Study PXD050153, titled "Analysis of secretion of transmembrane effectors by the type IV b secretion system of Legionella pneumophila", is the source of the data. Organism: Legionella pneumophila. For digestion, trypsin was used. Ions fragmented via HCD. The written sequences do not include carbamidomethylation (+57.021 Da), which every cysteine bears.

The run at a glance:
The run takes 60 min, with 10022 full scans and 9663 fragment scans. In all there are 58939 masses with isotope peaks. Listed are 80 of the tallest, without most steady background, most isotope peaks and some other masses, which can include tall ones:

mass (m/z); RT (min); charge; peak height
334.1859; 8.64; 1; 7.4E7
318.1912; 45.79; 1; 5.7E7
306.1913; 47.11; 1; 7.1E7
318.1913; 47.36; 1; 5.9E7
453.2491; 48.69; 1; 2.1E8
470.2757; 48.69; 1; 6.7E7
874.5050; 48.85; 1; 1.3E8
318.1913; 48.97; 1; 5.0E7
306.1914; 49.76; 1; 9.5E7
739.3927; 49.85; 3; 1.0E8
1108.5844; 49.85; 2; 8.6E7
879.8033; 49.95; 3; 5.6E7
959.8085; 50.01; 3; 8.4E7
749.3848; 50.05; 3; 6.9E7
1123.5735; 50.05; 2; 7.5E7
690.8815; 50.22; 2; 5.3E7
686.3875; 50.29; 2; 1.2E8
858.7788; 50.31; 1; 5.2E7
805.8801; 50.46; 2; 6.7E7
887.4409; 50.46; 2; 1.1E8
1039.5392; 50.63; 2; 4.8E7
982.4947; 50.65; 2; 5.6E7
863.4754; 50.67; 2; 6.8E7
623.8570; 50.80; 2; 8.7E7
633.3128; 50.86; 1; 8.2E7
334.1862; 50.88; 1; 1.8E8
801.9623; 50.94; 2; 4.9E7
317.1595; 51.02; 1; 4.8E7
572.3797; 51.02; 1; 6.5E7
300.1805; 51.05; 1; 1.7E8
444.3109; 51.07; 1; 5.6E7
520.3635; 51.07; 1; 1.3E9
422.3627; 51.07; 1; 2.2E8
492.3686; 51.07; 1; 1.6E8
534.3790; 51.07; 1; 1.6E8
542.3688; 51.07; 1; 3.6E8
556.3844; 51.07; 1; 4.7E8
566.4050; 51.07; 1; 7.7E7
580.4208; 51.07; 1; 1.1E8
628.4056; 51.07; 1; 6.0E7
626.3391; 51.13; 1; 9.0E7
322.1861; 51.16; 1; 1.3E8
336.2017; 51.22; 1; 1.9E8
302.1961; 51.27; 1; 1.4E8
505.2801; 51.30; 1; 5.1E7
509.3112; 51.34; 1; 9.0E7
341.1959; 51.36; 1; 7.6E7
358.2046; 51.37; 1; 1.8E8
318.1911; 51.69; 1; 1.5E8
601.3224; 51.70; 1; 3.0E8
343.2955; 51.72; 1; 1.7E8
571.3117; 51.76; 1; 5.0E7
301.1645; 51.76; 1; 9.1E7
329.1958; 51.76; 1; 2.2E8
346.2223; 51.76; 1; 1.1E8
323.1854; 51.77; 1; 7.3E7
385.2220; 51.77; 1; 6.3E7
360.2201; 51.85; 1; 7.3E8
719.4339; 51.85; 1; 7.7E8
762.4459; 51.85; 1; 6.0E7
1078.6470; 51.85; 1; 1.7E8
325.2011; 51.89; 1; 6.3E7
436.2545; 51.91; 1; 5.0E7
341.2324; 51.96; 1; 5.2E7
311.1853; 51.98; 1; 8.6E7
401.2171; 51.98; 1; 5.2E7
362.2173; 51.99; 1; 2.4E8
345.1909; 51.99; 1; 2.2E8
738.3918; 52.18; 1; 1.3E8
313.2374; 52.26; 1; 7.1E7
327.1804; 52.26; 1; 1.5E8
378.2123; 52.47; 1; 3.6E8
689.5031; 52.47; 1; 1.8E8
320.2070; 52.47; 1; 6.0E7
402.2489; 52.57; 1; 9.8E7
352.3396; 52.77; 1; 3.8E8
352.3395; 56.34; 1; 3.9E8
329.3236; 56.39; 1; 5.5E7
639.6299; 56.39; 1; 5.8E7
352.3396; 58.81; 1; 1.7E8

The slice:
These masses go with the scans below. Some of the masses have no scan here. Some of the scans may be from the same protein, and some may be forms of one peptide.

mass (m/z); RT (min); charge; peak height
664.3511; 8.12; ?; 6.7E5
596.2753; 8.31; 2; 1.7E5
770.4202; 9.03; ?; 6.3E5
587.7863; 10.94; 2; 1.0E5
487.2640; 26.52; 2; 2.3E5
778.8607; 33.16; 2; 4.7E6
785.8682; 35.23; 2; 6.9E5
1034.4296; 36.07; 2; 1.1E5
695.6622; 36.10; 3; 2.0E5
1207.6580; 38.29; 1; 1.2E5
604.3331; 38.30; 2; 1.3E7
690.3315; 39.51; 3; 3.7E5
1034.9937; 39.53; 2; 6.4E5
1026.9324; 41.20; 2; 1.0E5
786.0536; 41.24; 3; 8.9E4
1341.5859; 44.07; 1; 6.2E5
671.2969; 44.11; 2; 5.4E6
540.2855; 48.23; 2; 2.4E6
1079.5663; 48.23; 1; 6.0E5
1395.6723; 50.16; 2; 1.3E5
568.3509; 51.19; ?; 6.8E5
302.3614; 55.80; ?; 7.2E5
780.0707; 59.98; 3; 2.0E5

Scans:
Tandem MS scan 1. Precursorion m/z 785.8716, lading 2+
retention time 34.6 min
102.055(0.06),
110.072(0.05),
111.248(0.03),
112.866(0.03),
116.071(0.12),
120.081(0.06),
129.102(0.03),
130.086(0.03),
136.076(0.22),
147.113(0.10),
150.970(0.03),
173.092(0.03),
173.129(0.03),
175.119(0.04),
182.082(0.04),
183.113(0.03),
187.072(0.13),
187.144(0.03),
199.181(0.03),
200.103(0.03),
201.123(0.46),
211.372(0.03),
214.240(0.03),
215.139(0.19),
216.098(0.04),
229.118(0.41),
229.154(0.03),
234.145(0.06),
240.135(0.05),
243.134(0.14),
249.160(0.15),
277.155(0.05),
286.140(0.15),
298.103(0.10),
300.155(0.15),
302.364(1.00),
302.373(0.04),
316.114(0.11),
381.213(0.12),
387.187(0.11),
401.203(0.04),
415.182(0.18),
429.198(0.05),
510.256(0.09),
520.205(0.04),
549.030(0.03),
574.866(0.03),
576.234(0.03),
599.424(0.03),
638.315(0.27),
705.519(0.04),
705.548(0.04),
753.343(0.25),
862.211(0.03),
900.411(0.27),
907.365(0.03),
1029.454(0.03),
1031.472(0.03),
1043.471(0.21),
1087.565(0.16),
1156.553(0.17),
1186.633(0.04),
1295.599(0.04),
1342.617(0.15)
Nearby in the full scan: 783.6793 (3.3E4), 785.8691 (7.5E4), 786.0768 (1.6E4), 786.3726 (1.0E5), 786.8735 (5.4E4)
Fragment matches: 147.113 [y1]; 234.145 [y2]; 381.213 [y3]; 510.256 [y4]; 638.315 [y6]; 753.343 [y7]; 900.411 [y8]; 1043.471 [y9]; 1156.553 [y10]; 1342.617 [y12]; 229.118 [b2]; 286.140 [b3]; 415.182 [b4]; 129.102 [y1-H2O]; 130.086 [y1-NH3]; 201.123 [a2]; 387.187 [a4]; 187.072 [int. EG]; 215.139 [int. EI-CO]; 243.134 [int. EI]; 298.103 [int. EGE-H2O]; 300.155 [int. GEI]; 316.114 [int. EGE]; 429.198 [int. EGEI]; 102.055 [imm E]; 120.081 [imm F]
Interpretation: VEGEIE[+14.0157]FDGAEFSK [0.90]
Protein: DUF945 domain-containing protein (JBJ86_08235, A0AAN5T1A0)

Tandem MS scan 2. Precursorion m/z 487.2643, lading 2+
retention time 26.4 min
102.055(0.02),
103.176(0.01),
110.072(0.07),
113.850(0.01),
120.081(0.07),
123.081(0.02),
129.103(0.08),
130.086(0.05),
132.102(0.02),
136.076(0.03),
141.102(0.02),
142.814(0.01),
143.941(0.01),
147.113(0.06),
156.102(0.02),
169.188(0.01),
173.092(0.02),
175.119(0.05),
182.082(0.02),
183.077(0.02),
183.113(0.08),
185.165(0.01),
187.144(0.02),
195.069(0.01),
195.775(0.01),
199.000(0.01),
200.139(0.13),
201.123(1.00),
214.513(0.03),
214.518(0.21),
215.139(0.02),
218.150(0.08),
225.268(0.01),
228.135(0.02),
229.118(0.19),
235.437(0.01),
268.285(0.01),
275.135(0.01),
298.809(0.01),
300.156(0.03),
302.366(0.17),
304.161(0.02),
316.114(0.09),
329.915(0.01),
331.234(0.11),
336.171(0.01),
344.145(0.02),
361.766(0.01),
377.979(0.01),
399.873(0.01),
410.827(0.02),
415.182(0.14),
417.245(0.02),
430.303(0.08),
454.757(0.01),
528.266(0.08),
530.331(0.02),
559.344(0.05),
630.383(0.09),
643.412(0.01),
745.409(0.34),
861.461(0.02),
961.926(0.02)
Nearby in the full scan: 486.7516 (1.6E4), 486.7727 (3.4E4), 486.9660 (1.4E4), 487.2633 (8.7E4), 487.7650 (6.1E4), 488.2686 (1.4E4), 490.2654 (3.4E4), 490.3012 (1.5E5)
Fragment matches: 147.113 [y1]; 218.150 [y2]; 331.234 [y3]; 430.303 [y4]; 559.344 [y5]; 630.383 [y6]; 745.409 [y7]; 229.118 [b2]; 344.145 [b3]; 415.182 [b4]; 129.103 [y1-H2O]; 130.086 [y1-NH3]; 200.139 [y2-H2O]; 201.123 [a2]; 300.156 [int. LDA]; 316.114 [int. DAE]; 102.055 [imm E]
Interpretation: N[+0.9840]LDAEVLAK [0.99]
Protein: DUF945 domain-containing protein (JBJ86_08235, A0AAN5T1A0)

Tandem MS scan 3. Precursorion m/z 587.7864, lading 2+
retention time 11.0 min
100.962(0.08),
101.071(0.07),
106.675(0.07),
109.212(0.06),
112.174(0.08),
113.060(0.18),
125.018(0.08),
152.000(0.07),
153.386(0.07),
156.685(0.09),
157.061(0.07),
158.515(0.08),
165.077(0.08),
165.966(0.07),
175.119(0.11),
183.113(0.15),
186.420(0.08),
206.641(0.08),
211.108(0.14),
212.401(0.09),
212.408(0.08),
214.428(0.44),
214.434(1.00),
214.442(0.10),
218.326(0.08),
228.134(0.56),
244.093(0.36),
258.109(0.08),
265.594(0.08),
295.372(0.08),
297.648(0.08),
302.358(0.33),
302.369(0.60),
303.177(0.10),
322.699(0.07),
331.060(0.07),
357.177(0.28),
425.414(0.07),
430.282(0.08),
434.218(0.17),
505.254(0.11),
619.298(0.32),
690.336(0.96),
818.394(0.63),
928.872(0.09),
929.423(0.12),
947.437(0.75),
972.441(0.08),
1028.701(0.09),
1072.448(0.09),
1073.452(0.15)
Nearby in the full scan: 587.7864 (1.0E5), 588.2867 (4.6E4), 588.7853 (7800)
Fragment matches: 175.119 [y1]; 303.177 [y2]; 434.218 [y3]; 505.254 [y4]; 619.298 [y5]; 690.336 [y6]; 818.394 [y7]; 947.437 [y8]; 228.134 [b2]; 357.177 [b3]; 929.423 [y8-H2O]; 211.108 [b2-NH3]; 244.093 [int. NE]; 258.109 [int. EQ]; 101.071 [imm Q]
Interpretation: INEQANAMQR [0.99]
Protein: DUF945 domain-containing protein (JBJ86_08235, A0AAN5T1A0)

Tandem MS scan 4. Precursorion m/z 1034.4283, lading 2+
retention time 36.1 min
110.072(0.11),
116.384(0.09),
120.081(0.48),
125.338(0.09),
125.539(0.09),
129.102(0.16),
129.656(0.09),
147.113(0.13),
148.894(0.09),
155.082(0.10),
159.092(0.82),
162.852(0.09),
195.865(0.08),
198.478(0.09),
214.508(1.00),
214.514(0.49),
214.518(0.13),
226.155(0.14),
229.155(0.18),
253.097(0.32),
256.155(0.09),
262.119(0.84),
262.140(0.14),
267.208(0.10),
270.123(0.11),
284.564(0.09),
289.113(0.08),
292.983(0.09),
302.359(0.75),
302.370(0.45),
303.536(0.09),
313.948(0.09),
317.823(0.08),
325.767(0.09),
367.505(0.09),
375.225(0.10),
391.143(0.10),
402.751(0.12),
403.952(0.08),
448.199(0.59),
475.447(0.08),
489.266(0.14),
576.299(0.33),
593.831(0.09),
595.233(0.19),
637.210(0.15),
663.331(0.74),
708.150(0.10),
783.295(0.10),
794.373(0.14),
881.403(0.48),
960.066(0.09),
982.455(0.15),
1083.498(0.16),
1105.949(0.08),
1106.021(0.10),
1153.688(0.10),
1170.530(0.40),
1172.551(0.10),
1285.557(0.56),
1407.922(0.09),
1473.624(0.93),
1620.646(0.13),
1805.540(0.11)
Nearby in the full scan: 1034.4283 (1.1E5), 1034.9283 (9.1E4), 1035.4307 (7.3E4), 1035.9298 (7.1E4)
Fragment matches: 147.113 [y1]; 262.140 [y2]; 375.225 [y3]; 489.266 [y4]; 576.299 [y5]; 663.331 [y6]; 794.373 [y7]; 881.403 [y8]; 982.455 [y9]; 1083.498 [y10]; 1170.530 [y11]; 1285.557 [y12]; 1473.624 [y14]; 1620.646 [y15]; 262.119 [b2]; 448.199 [b3]; 595.233 [b4]; 783.295 [b6]; 129.102 [y1-H2O]; 289.113 [int. SSN]; 391.143 [int. WM[+15.9949]G]; 120.081 [imm F]; 159.092 [imm W]
Interpretation: FNWM[+15.9949]GMDSTTSMSSNLDK [0.99]
Protein: DUF945 domain-containing protein (JBJ86_08235, A0AAN5T1A0)

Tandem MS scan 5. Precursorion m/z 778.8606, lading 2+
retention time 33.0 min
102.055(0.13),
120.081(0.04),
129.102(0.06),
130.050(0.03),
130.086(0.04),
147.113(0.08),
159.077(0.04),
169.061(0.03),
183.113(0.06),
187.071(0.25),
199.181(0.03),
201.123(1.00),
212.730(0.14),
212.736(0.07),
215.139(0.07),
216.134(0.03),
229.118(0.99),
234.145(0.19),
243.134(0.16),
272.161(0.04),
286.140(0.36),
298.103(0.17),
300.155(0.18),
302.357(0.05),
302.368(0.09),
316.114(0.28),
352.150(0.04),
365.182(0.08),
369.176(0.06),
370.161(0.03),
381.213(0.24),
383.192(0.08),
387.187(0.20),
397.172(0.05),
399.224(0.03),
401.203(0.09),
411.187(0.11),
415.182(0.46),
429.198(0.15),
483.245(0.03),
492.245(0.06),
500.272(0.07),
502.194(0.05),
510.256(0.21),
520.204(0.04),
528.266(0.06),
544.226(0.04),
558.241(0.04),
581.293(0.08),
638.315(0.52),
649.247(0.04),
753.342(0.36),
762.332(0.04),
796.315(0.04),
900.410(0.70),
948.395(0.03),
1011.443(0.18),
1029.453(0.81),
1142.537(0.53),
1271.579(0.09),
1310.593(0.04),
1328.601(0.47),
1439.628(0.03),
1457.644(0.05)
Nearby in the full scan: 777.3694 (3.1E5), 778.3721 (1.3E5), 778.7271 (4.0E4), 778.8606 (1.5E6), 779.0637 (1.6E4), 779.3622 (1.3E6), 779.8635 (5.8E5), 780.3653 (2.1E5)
Against scan 1, this peptide measures about 14.02 Da lighter. The peaks in common include scan 1's b4, y1, y2, y3, y4, y6, y7 and y8. Moved by the same mass: that scan's y9 to 1029.453, y10 to 1142.537, y12 to 1328.601.
Fragment matches: 147.113 [y1]; 234.145 [y2]; 381.213 [y3]; 510.256 [y4]; 581.293 [y5]; 638.315 [y6]; 753.342 [y7]; 900.410 [y8]; 1029.453 [y9]; 1142.537 [y10]; 1271.579 [y11]; 1328.601 [y12]; 1457.644 [y13]; 229.118 [b2]; 286.140 [b3]; 415.182 [b4]; 528.266 [b5]; 129.102 [y1-H2O]; 130.086 [y1-NH3]; 216.134 [y2-H2O]; 492.245 [y4-H2O]; 1011.443 [y9-H2O]; 1310.593 [y12-H2O]; 1439.628 [y13-H2O]; 397.172 [b4-H2O]; 201.123 [a2]; 387.187 [a4]; 500.272 [a5]; 159.077 [int. EG-CO]; 169.061 [int. EG-H2O]; 187.071 [int. EG]; 215.139 [int. EI-CO]; 243.134 [int. EI]; 298.103 [int. EGE-H2O]; 300.155 [int. GEI]; 316.114 [int. EGE]; 429.198 [int. EGEI]; 102.055 [imm E]; 120.081 [imm F]
Interpretation: VEGEIEFDGAEFSK [0.99]
Protein: DUF945 domain-containing protein (JBJ86_08235, A0AAN5T1A0)

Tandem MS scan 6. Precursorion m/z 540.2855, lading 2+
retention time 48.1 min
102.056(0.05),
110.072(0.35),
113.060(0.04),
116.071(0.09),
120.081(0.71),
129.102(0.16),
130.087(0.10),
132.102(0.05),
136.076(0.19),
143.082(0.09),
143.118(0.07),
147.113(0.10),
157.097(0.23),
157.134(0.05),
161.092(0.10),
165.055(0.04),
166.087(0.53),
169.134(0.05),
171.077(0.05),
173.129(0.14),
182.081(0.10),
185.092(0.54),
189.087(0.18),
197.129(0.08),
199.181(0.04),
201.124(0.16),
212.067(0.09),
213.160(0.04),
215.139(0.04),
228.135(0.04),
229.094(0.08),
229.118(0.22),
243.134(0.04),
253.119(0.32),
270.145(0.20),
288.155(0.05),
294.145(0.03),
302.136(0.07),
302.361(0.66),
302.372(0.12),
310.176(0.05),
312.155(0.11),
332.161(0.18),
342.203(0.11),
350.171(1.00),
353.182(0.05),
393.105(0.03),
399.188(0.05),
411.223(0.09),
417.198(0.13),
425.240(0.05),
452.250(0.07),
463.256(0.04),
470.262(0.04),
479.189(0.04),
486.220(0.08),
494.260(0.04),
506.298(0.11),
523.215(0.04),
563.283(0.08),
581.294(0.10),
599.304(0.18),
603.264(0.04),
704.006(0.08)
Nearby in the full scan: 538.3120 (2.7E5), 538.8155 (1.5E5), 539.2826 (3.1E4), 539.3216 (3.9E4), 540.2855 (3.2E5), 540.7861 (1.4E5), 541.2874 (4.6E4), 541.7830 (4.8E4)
Fragment matches: 166.087 [y1]; 253.119 [y2]; 350.171 [y3]; 463.256 [y4]; 189.087 [b2]; 288.155 [b3]; 417.198 [b4]; 332.161 [y3-H2O]; 171.077 [b2-H2O]; 270.145 [b3-H2O]; 399.188 [b4-H2O]; 599.304 [b6-H2O]; 161.092 [a2]; 157.097 [int. PS-CO]; 173.129 [int. TV-CO]; 185.092 [int. PS]; 201.124 [int. TV]; 215.139 [int. EL-CO]; 229.118 [int. VE]; 243.134 [int. EL]; 342.203 [int. VEL]; 102.056 [imm E]; 120.081 [imm F]
Interpretation: STVELSIPSF [0.99]
Protein: DUF945 domain-containing protein (JBJ86_08235, A0AAN5T1A0)

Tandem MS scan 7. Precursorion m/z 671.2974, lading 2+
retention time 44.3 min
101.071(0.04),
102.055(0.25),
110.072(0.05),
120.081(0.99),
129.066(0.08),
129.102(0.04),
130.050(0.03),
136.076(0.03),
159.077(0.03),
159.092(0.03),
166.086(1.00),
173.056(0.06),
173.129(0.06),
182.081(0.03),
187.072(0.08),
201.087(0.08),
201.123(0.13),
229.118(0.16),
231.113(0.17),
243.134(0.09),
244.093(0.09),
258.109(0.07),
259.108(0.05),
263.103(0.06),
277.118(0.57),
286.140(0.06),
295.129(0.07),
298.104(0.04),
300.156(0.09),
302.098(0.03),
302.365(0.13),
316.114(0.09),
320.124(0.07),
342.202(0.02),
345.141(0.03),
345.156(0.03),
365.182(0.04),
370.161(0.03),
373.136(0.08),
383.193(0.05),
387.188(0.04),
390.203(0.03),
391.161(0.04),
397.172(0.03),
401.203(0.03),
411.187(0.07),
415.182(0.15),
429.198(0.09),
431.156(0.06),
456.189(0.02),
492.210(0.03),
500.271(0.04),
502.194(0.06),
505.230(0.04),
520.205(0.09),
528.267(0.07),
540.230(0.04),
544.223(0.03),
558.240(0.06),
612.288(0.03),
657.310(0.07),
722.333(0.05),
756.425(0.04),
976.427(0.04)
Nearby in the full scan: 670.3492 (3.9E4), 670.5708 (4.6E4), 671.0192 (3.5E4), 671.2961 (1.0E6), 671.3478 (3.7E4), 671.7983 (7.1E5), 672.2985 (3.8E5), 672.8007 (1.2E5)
Against scan 5, the neutral mass is about 215.13 Da lighter. Shared peaks include that scan's b2, b3, b4 and b5. Shifted by that mass: scan 5's y3 to 166.086 (y1 here), y4 to 295.129 (y2 here).
Fragment matches: 166.086 [y1]; 295.129 [y2]; 229.118 [b2]; 286.140 [b3]; 415.182 [b4]; 528.267 [b5]; 657.310 [b6]; 976.427 [b9]; 277.118 [y2-H2O]; 520.205 [y5-H2O]; 397.172 [b4-H2O]; 201.123 [a2]; 387.188 [a4]; 500.271 [a5]; 101.071 [int. GA-CO]; 129.066 [int. GA]; 159.077 [int. EG-CO]; 173.056 [int. DG]; 187.072 [int. EG]; 201.087 [int. AE]; 243.134 [int. EI]; 244.093 [int. DGA]; 258.109 [int. GAE]; 263.103 [int. FD]; 298.104 [int. EGE-H2O]; 300.156 [int. GEI]; 316.114 [int. EGE]; 320.124 [int. FDG]; 373.136 [int. DGAE]; 390.203 [int. IEF]; 391.161 [int. FDGA]; 429.198 [int. EGEI]; 505.230 [int. IEFD]; 102.055 [imm E]; 120.081 [imm F]
Interpretation: VEGEIEFDGAEF [0.99]
Protein: DUF945 domain-containing protein (JBJ86_08235, A0AAN5T1A0)

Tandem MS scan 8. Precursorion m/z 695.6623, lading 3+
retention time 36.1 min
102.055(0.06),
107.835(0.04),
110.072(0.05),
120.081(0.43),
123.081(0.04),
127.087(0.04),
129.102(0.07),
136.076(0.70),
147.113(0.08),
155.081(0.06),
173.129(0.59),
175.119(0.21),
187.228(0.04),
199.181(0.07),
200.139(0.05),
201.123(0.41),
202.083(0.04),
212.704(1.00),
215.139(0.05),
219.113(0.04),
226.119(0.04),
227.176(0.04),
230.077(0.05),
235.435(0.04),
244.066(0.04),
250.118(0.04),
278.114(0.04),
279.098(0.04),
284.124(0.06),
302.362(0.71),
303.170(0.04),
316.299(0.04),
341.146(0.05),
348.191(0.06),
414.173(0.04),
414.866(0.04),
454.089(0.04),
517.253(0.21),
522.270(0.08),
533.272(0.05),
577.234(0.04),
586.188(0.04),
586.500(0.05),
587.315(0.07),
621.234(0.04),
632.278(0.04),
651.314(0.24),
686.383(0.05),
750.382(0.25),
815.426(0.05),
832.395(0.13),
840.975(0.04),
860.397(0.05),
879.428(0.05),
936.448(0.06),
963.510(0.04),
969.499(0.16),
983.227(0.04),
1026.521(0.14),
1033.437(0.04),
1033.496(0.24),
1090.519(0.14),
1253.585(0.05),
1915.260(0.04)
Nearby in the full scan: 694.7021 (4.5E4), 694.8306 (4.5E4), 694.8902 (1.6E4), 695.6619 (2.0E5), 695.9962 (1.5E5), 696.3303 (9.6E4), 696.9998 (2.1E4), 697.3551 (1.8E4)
Fragment matches: 175.119 [y1]; 522.270 [y4]; 651.314 [y5]; 750.382 [y6]; 879.428 [y7]; 936.448 [y8]; 1033.496 [y9]; 517.253 [y9²⁺]; 1090.519 [y10]; 1253.585 [y11]; 201.123 [b2]; 348.191 [b3]; 533.272 [b5]; 832.395 [b8]; 587.315 [y5-CH4SO]; 686.383 [y6-CH4SO]; 815.426 [y7-CH4SO]; 969.499 [y9-CH4SO]; 1026.521 [y10-CH4SO]; 860.397 [y16-H2O²⁺]; 173.129 [a2]; 127.087 [int. GP-CO]; 155.081 [int. GP]; 219.113 [int. FA]; 250.118 [int. NY-CO]; 278.114 [int. NY]; 284.124 [int. PGE]; 341.146 [int. GPGE]; 414.173 [int. NGQN]; 102.055 [imm E]; 120.081 [imm F]; 136.076 [imm Y]
Interpretation: SLFANGQNYGPGEVEM[+15.9949]SLR [0.99]
Protein: DUF945 domain-containing protein (JBJ86_08235, A0AAN5T1A0)

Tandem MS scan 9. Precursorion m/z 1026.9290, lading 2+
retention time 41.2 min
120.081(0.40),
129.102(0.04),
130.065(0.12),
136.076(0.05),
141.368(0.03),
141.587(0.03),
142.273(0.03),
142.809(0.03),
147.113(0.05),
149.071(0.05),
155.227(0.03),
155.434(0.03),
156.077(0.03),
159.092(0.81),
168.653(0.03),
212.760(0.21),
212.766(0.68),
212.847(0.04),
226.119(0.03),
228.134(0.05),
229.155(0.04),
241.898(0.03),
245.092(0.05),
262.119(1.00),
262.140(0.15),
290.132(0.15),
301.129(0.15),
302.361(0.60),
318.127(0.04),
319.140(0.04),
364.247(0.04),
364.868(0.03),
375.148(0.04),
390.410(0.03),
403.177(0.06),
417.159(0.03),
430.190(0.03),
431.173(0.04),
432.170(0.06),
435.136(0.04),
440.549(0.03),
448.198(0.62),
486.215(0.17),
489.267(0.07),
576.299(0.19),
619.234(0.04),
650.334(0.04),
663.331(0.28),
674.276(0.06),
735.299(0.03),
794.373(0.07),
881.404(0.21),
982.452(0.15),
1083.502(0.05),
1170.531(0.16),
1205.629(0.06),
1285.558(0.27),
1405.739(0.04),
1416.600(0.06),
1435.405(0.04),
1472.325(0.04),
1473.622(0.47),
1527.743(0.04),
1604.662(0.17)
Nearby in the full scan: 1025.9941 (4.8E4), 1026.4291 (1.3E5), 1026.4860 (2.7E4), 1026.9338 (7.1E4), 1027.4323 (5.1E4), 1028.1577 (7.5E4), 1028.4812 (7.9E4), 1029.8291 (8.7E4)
Fragment matches: 147.113 [y1]; 262.140 [y2]; 489.267 [y4]; 576.299 [y5]; 663.331 [y6]; 794.373 [y7]; 881.404 [y8]; 982.452 [y9]; 1083.502 [y10]; 1170.531 [y11]; 1285.558 [y12]; 1416.600 [y13]; 1473.622 [y14]; 1604.662 [y15]; 262.119 [b2]; 448.198 [b3]; 129.102 [y1-H2O]; 245.092 [b2-NH3]; 430.190 [b3-H2O]; 431.173 [b3-NH3]; 619.234 [b5-NH3]; 228.134 [int. NL]; 290.132 [int. WM-CO]; 301.129 [int. NW]; 318.127 [int. WM]; 375.148 [int. WMG]; 432.170 [int. NWM]; 435.136 [int. MGMD]; 120.081 [imm F]; 159.092 [imm W]
Interpretation: FNWMGMDSTTSMSSNLDK selected as M+1 [0.99]
Protein: DUF945 domain-containing protein (JBJ86_08235, A0AAN5T1A0)

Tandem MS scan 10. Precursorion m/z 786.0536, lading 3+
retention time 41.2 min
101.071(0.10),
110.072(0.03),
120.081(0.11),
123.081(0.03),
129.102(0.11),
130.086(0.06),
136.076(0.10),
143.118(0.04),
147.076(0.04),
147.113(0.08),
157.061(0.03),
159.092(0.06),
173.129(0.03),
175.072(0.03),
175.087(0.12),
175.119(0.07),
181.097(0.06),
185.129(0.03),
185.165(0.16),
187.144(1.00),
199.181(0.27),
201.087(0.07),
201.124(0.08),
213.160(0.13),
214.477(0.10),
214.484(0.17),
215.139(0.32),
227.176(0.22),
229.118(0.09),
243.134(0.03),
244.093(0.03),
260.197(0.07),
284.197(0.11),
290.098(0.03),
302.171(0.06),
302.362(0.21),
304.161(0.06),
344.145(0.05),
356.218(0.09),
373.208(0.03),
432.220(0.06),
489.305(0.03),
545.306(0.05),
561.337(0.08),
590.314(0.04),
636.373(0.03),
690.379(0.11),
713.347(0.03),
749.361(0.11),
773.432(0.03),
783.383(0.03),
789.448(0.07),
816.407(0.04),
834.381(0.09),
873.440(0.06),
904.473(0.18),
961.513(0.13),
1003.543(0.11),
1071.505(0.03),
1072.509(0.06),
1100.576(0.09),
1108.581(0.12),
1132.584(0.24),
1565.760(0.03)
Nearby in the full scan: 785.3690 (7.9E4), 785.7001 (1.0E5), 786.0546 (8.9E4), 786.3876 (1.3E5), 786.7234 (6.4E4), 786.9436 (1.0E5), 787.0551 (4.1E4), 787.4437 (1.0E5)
Fragment matches: 147.113 [y1]; 260.197 [y2]; 489.305 [y5]; 636.373 [y6]; 773.432 [y7]; 961.513 [y9]; 1108.581 [y10]; 1565.760 [y14]; 783.383 [y14²⁺]; 1071.505 [y20²⁺]; 215.139 [b2]; 302.171 [b3]; 129.102 [y1-H2O]; 130.086 [y1-NH3]; 187.144 [a2]; 290.098 [int. SSD]; 344.145 [int. DID]; 110.072 [imm H]; 120.081 [imm F]
Interpretation: TLSSSSDIDDNLFSTHFSAALK [0.90]
Protein: DUF945 domain-containing protein (JBJ86_08235, A0AAN5T1A0)

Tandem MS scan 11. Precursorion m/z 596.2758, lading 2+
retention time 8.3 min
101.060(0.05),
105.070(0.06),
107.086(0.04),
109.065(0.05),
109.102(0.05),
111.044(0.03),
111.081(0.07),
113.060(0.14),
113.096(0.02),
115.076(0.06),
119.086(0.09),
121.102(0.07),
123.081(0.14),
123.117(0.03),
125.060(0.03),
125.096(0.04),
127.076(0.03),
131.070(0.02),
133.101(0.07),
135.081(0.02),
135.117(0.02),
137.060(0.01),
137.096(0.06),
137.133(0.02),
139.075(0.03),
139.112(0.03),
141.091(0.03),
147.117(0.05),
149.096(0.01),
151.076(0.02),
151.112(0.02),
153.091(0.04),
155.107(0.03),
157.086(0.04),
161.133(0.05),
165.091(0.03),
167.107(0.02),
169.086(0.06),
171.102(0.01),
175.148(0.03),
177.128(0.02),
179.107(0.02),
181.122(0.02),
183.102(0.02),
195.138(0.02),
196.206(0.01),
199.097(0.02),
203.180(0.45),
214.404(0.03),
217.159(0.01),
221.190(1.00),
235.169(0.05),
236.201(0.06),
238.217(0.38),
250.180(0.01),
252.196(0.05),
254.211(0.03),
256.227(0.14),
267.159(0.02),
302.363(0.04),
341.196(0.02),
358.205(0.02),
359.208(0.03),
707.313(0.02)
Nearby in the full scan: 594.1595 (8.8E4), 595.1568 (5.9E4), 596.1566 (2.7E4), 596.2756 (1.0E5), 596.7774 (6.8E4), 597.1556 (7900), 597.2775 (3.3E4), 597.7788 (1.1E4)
Fragment matches: -
Interpretation: no reliable match

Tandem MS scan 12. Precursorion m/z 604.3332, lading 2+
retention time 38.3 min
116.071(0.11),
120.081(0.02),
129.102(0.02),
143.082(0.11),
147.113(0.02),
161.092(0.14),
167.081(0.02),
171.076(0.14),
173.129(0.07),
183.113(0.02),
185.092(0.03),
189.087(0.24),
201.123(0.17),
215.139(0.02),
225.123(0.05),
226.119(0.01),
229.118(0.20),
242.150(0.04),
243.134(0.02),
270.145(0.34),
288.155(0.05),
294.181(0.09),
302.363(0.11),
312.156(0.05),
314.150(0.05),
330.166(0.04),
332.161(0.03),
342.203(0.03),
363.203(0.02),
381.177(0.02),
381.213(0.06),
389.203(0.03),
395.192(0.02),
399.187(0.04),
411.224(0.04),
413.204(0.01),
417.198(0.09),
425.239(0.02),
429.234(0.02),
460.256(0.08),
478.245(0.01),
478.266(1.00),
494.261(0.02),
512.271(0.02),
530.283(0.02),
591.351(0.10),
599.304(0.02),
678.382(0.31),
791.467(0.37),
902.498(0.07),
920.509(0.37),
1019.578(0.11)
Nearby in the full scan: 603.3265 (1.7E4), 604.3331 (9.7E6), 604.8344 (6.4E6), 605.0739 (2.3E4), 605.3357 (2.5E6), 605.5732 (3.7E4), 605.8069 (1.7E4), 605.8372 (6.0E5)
Relative to scan 6, the neutral mass is about 128.10 Da heavier. Recurring here: scan 6's b2, b3 and b4. Moved by the same mass: that scan's y1 to 294.181 (y2 here), y2 to 381.213 (y3 here), y3 to 478.266 (y4 here), y4 to 591.351 (y5 here).
Fragment matches: 147.113 [y1]; 294.181 [y2]; 381.213 [y3]; 478.266 [y4]; 591.351 [y5]; 678.382 [y6]; 791.467 [y7]; 920.509 [y8]; 1019.578 [y9]; 189.087 [b2]; 288.155 [b3]; 417.198 [b4]; 530.283 [b5]; 129.102 [y1-H2O]; 363.203 [y3-H2O]; 460.256 [y4-H2O]; 902.498 [y8-H2O]; 171.076 [b2-H2O]; 270.145 [b3-H2O]; 399.187 [b4-H2O]; 512.271 [b5-H2O]; 599.304 [b6-H2O]; 161.092 [a2]; 389.203 [a4]; 167.081 [int. PS-H2O]; 173.129 [int. TV-CO]; 183.113 [int. TV-H2O]; 185.092 [int. PS]; 201.123 [int. TV]; 215.139 [int. EL-CO]; 225.123 [int. EL-H2O]; 229.118 [int. VE]; 243.134 [int. EL]; 312.156 [int. TVE-H2O]; 314.150 [int. PSF-H2O]; 330.166 [int. TVE]; 332.161 [int. PSF]; 342.203 [int. VEL]; 429.234 [int. VELS]; 120.081 [imm F]
Interpretation: STVELSIPSFK [0.99]
Protein: DUF945 domain-containing protein (JBJ86_08235, A0AAN5T1A0)

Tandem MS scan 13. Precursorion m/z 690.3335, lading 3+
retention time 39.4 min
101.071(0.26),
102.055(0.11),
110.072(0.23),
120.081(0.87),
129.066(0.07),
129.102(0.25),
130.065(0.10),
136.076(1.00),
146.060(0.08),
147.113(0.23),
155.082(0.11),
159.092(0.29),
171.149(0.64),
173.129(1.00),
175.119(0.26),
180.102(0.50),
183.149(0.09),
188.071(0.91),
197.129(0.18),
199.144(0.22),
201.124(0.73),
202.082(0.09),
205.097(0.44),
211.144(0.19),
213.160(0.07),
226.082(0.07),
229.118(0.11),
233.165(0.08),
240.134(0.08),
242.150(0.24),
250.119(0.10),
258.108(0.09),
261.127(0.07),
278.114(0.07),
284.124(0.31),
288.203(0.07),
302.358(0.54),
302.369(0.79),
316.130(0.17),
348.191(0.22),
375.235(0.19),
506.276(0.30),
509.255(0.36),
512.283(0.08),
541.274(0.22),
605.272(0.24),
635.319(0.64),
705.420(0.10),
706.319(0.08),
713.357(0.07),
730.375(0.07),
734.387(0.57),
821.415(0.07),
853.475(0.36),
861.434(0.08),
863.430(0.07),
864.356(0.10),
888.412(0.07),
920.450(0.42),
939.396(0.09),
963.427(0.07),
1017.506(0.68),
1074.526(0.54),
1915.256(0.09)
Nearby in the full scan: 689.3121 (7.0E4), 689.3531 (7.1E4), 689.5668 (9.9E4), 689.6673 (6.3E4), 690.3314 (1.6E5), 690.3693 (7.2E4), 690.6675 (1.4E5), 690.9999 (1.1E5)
Against scan 8, this peptide measures about 15.99 Da lighter. Shared peaks include that scan's b2, b3 and y1. Shifted by that mass: scan 8's y4 to 506.276, y5 to 635.319, y6 to 734.387, y7 to 863.430, y8 to 920.450.
Fragment matches: 175.119 [y1]; 288.203 [y2]; 375.235 [y3]; 506.276 [y4]; 635.319 [y5]; 734.387 [y6]; 863.430 [y7]; 920.450 [y8]; 1017.506 [y9]; 509.255 [y9²⁺]; 1074.526 [y10]; 201.124 [b2]; 348.191 [b3]; 173.129 [a2]; 155.082 [int. GP]; 229.118 [int. EV]; 250.119 [int. NY-CO]; 278.114 [int. NY]; 284.124 [int. PGE]; 101.071 [imm Q]; 102.055 [imm E]; 120.081 [imm F]; 136.076 [imm Y]
Interpretation: SLFANGQNYGPGEVEMSLR [0.99]
Protein: DUF945 domain-containing protein (JBJ86_08235, A0AAN5T1A0)

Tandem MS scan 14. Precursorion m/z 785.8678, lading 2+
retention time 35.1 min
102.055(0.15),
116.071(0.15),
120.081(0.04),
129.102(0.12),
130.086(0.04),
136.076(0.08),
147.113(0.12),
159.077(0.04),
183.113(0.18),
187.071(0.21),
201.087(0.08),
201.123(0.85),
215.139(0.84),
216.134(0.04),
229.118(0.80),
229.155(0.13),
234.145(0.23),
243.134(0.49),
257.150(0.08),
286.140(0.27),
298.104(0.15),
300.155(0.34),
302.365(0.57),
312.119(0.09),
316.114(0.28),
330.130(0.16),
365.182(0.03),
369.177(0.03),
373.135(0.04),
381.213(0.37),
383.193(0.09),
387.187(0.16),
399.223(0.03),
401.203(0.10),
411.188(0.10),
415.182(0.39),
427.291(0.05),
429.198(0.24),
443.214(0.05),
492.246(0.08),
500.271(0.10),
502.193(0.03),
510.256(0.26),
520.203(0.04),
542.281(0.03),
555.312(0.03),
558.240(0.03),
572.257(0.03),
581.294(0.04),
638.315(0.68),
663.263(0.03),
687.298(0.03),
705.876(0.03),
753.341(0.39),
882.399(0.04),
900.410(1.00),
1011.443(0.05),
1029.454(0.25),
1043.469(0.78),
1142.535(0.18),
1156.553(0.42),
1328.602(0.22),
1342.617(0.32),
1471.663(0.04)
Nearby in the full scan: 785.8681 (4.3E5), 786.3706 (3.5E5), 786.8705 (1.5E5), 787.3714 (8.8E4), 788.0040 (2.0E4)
Fragment matches: 147.113 [y1]; 234.145 [y2]; 381.213 [y3]; 510.256 [y4]; 581.294 [y5]; 638.315 [y6]; 753.341 [y7]; 900.410 [y8]; 1029.454 [y9]; 1142.535 [y10]; 1328.602 [y12]; 1471.663 [y13]; 243.134 [b2]; 300.155 [b3]; 429.198 [b4]; 542.281 [b5]; 129.102 [y1-H2O]; 130.086 [y1-NH3]; 216.134 [y2-H2O]; 492.246 [y4-H2O]; 882.399 [y8-H2O]; 1011.443 [y9-H2O]; 411.188 [b4-H2O]; 1043.469 [b10-H2O]; 215.139 [a2]; 401.203 [a4]; 159.077 [int. GE-CO]; 187.071 [int. GE]; 201.087 [int. E[+14.0157]G]; 312.119 [int. E[+14.0157]GE-H2O]; 330.130 [int. E[+14.0157]GE]; 373.135 [int. DGAE]; 443.214 [int. E[+14.0157]GEI]; 102.055 [imm E]; 120.081 [imm F]
Interpretation: VE[+14.0157]GEIEFDGAEFSK [0.45]; VEGE[+14.0157]IEFDGAEFSK [0.45]
Protein: DUF945 domain-containing protein (JBJ86_08235, A0AAN5T1A0)

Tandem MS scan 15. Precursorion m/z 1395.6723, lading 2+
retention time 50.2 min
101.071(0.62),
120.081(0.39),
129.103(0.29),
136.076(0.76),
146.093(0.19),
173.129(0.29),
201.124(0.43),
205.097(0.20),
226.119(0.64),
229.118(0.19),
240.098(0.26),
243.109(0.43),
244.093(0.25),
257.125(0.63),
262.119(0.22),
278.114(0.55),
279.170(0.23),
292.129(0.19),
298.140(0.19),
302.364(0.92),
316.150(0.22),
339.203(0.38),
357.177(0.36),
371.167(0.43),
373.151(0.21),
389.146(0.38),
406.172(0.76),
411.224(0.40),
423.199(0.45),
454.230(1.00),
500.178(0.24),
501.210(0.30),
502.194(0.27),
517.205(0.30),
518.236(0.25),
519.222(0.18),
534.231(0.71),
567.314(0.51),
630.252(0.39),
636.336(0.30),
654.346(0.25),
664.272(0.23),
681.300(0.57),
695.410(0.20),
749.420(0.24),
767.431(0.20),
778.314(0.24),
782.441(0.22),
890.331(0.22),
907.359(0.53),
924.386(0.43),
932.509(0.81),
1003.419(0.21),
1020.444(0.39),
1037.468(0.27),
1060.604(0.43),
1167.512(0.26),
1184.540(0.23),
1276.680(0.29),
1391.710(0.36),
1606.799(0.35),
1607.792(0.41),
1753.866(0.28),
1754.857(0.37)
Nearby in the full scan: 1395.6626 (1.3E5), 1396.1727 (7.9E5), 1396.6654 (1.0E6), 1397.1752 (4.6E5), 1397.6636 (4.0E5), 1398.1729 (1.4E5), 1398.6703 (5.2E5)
Fragment matches: 279.170 [y2]; 932.509 [y8]; 1060.604 [y9]; 1276.680 [y11]; 1391.710 [y12]; 1606.799 [y14]; 1753.866 [y15]; 278.114 [b2]; 406.172 [b3]; 534.231 [b4]; 681.300 [b5]; 924.386 [b7]; 1037.468 [b8]; 1184.540 [b9]; 389.146 [b3-NH3]; 517.205 [b4-NH3]; 664.272 [b5-NH3]; 778.314 [b6-NH3]; 907.359 [b7-NH3]; 1020.444 [b8-NH3]; 1167.512 [b9-NH3]; 173.129 [int. LS-CO]; 201.124 [int. LS]; 226.119 [int. PQ]; 229.118 [int. LD]; 243.109 [int. NQ]; 244.093 [int. NE]; 257.125 [int. QQ]; 262.119 [int. FN]; 298.140 [int. DLS-H2O]; 316.150 [int. DLS]; 339.203 [int. PQL]; 357.177 [int. NEL]; 371.167 [int. NQQ]; 454.230 [int. PQLD]; 518.236 [int. NQQF]; 519.222 [int. QFNE]; 567.314 [int. PQLDL]; 654.346 [int. PQLDLS]; 101.071 [imm Q]; 120.081 [imm F]; 136.076 [imm Y]; 1607.792 [y14+i]; 1754.857 [y15+i]
Interpretation: YNQQFNELFSQDSEKPQLDLSIF [0.99]
Protein: DUF945 domain-containing protein (JBJ86_08235, A0AAN5T1A0)

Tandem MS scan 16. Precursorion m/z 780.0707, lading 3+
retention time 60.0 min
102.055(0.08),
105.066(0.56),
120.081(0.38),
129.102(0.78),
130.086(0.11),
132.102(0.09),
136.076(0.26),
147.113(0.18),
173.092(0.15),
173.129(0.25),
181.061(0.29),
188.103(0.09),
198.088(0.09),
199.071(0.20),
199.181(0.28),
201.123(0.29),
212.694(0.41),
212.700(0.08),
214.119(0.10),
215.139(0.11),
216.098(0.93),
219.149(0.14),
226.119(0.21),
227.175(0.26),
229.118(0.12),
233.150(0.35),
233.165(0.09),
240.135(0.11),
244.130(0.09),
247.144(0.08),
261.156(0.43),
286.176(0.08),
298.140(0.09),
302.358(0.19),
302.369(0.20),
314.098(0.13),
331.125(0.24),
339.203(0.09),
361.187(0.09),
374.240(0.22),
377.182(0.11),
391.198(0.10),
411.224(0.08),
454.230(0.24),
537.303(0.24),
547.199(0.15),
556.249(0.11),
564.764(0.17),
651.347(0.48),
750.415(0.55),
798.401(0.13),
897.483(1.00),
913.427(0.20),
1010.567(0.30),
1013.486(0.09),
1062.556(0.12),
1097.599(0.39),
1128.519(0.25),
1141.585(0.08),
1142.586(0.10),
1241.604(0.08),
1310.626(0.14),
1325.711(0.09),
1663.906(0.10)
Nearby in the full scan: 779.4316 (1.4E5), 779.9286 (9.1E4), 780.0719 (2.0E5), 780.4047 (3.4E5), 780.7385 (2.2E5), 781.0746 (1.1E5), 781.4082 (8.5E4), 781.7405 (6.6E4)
Fragment matches: 147.113 [y1]; 261.156 [y2]; 374.240 [y3]; 537.303 [y4]; 651.347 [y5]; 750.415 [y6]; 897.483 [y7]; 1010.567 [y8]; 1097.599 [y9]; 1325.711 [y11]; 1663.906 [y14]; 216.098 [b2]; 331.125 [b3]; 547.199 [b5]; 1013.486 [b9]; 1128.519 [b10]; 564.764 [b10²⁺]; 1241.604 [b11]; 129.102 [y1-H2O]; 130.086 [y1-NH3]; 244.130 [y2-NH3]; 198.088 [b2-H2O]; 199.071 [b2-NH3]; 314.098 [b3-NH3]; 556.249 [b10-NH3²⁺]; 1310.626 [b12-H2O]; 188.103 [a2]; 173.129 [int. LS-CO]; 201.123 [int. LS]; 214.119 [int. VN]; 219.149 [int. FV-CO]; 226.119 [int. PQ]; 229.118 [int. LD]; 247.144 [int. FV]; 339.203 [int. PQL]; 361.187 [int. FVN]; 377.182 [int. VNY]; 391.198 [int. NYL]; 454.230 [int. PQLD]; 102.055 [imm E]; 120.081 [imm F]; 136.076 [imm Y]
Interpretation: SQDSEKPQLDLSIFVNYLNK [0.99]
Protein: DUF945 domain-containing protein (JBJ86_08235, A0AAN5T1A0)

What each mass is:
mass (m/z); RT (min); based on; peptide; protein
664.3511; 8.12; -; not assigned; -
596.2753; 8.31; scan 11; not assigned; -
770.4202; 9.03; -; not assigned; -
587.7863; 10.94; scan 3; INEQANAMQR; DUF945 domain-containing protein (A0AAN5T1A0)
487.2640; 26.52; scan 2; N[+0.9840]LDAEVLAK; DUF945 domain-containing protein (A0AAN5T1A0)
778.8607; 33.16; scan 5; VEGEIEFDGAEFSK; DUF945 domain-containing protein (A0AAN5T1A0)
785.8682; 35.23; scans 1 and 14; VEGEIE[+14.0157]FDGAEFSK; DUF945 domain-containing protein (A0AAN5T1A0)
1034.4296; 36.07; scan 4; FNWM[+15.9949]GMDSTTSMSSNLDK; DUF945 domain-containing protein (A0AAN5T1A0)
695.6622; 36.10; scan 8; SLFANGQNYGPGEVEM[+15.9949]SLR; DUF945 domain-containing protein (A0AAN5T1A0)
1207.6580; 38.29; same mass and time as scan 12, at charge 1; STVELSIPSFK; DUF945 domain-containing protein (A0AAN5T1A0)
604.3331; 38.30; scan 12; STVELSIPSFK; DUF945 domain-containing protein (A0AAN5T1A0)
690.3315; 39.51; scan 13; SLFANGQNYGPGEVEMSLR; DUF945 domain-containing protein (A0AAN5T1A0)
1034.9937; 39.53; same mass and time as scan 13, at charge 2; SLFANGQNYGPGEVEMSLR; DUF945 domain-containing protein (A0AAN5T1A0)
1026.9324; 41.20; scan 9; FNWMGMDSTTSMSSNLDK selected as M+1; DUF945 domain-containing protein (A0AAN5T1A0)
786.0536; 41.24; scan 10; TLSSSSDIDDNLFSTHFSAALK; DUF945 domain-containing protein (A0AAN5T1A0)
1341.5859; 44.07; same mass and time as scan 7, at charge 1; VEGEIEFDGAEF; DUF945 domain-containing protein (A0AAN5T1A0)
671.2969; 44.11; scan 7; VEGEIEFDGAEF; DUF945 domain-containing protein (A0AAN5T1A0)
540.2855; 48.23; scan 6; STVELSIPSF; DUF945 domain-containing protein (A0AAN5T1A0)
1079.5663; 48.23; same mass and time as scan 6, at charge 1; STVELSIPSF; DUF945 domain-containing protein (A0AAN5T1A0)
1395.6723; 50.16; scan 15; YNQQFNELFSQDSEKPQLDLSIF; DUF945 domain-containing protein (A0AAN5T1A0)
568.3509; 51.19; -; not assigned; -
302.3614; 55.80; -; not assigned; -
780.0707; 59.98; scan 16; SQDSEKPQLDLSIFVNYLNK; DUF945 domain-containing protein (A0AAN5T1A0)

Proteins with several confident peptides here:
- Scans 1, 2, 3, 4, 5, 6, 7, 8, 9, 10, 12, 13, 14, 15 and 16: 11 peptides of DUF945 domain-containing protein (JBJ86_08235, A0AAN5T1A0). These scans cover residues 133-172, 182-213 and 264-323 of its 494 residues.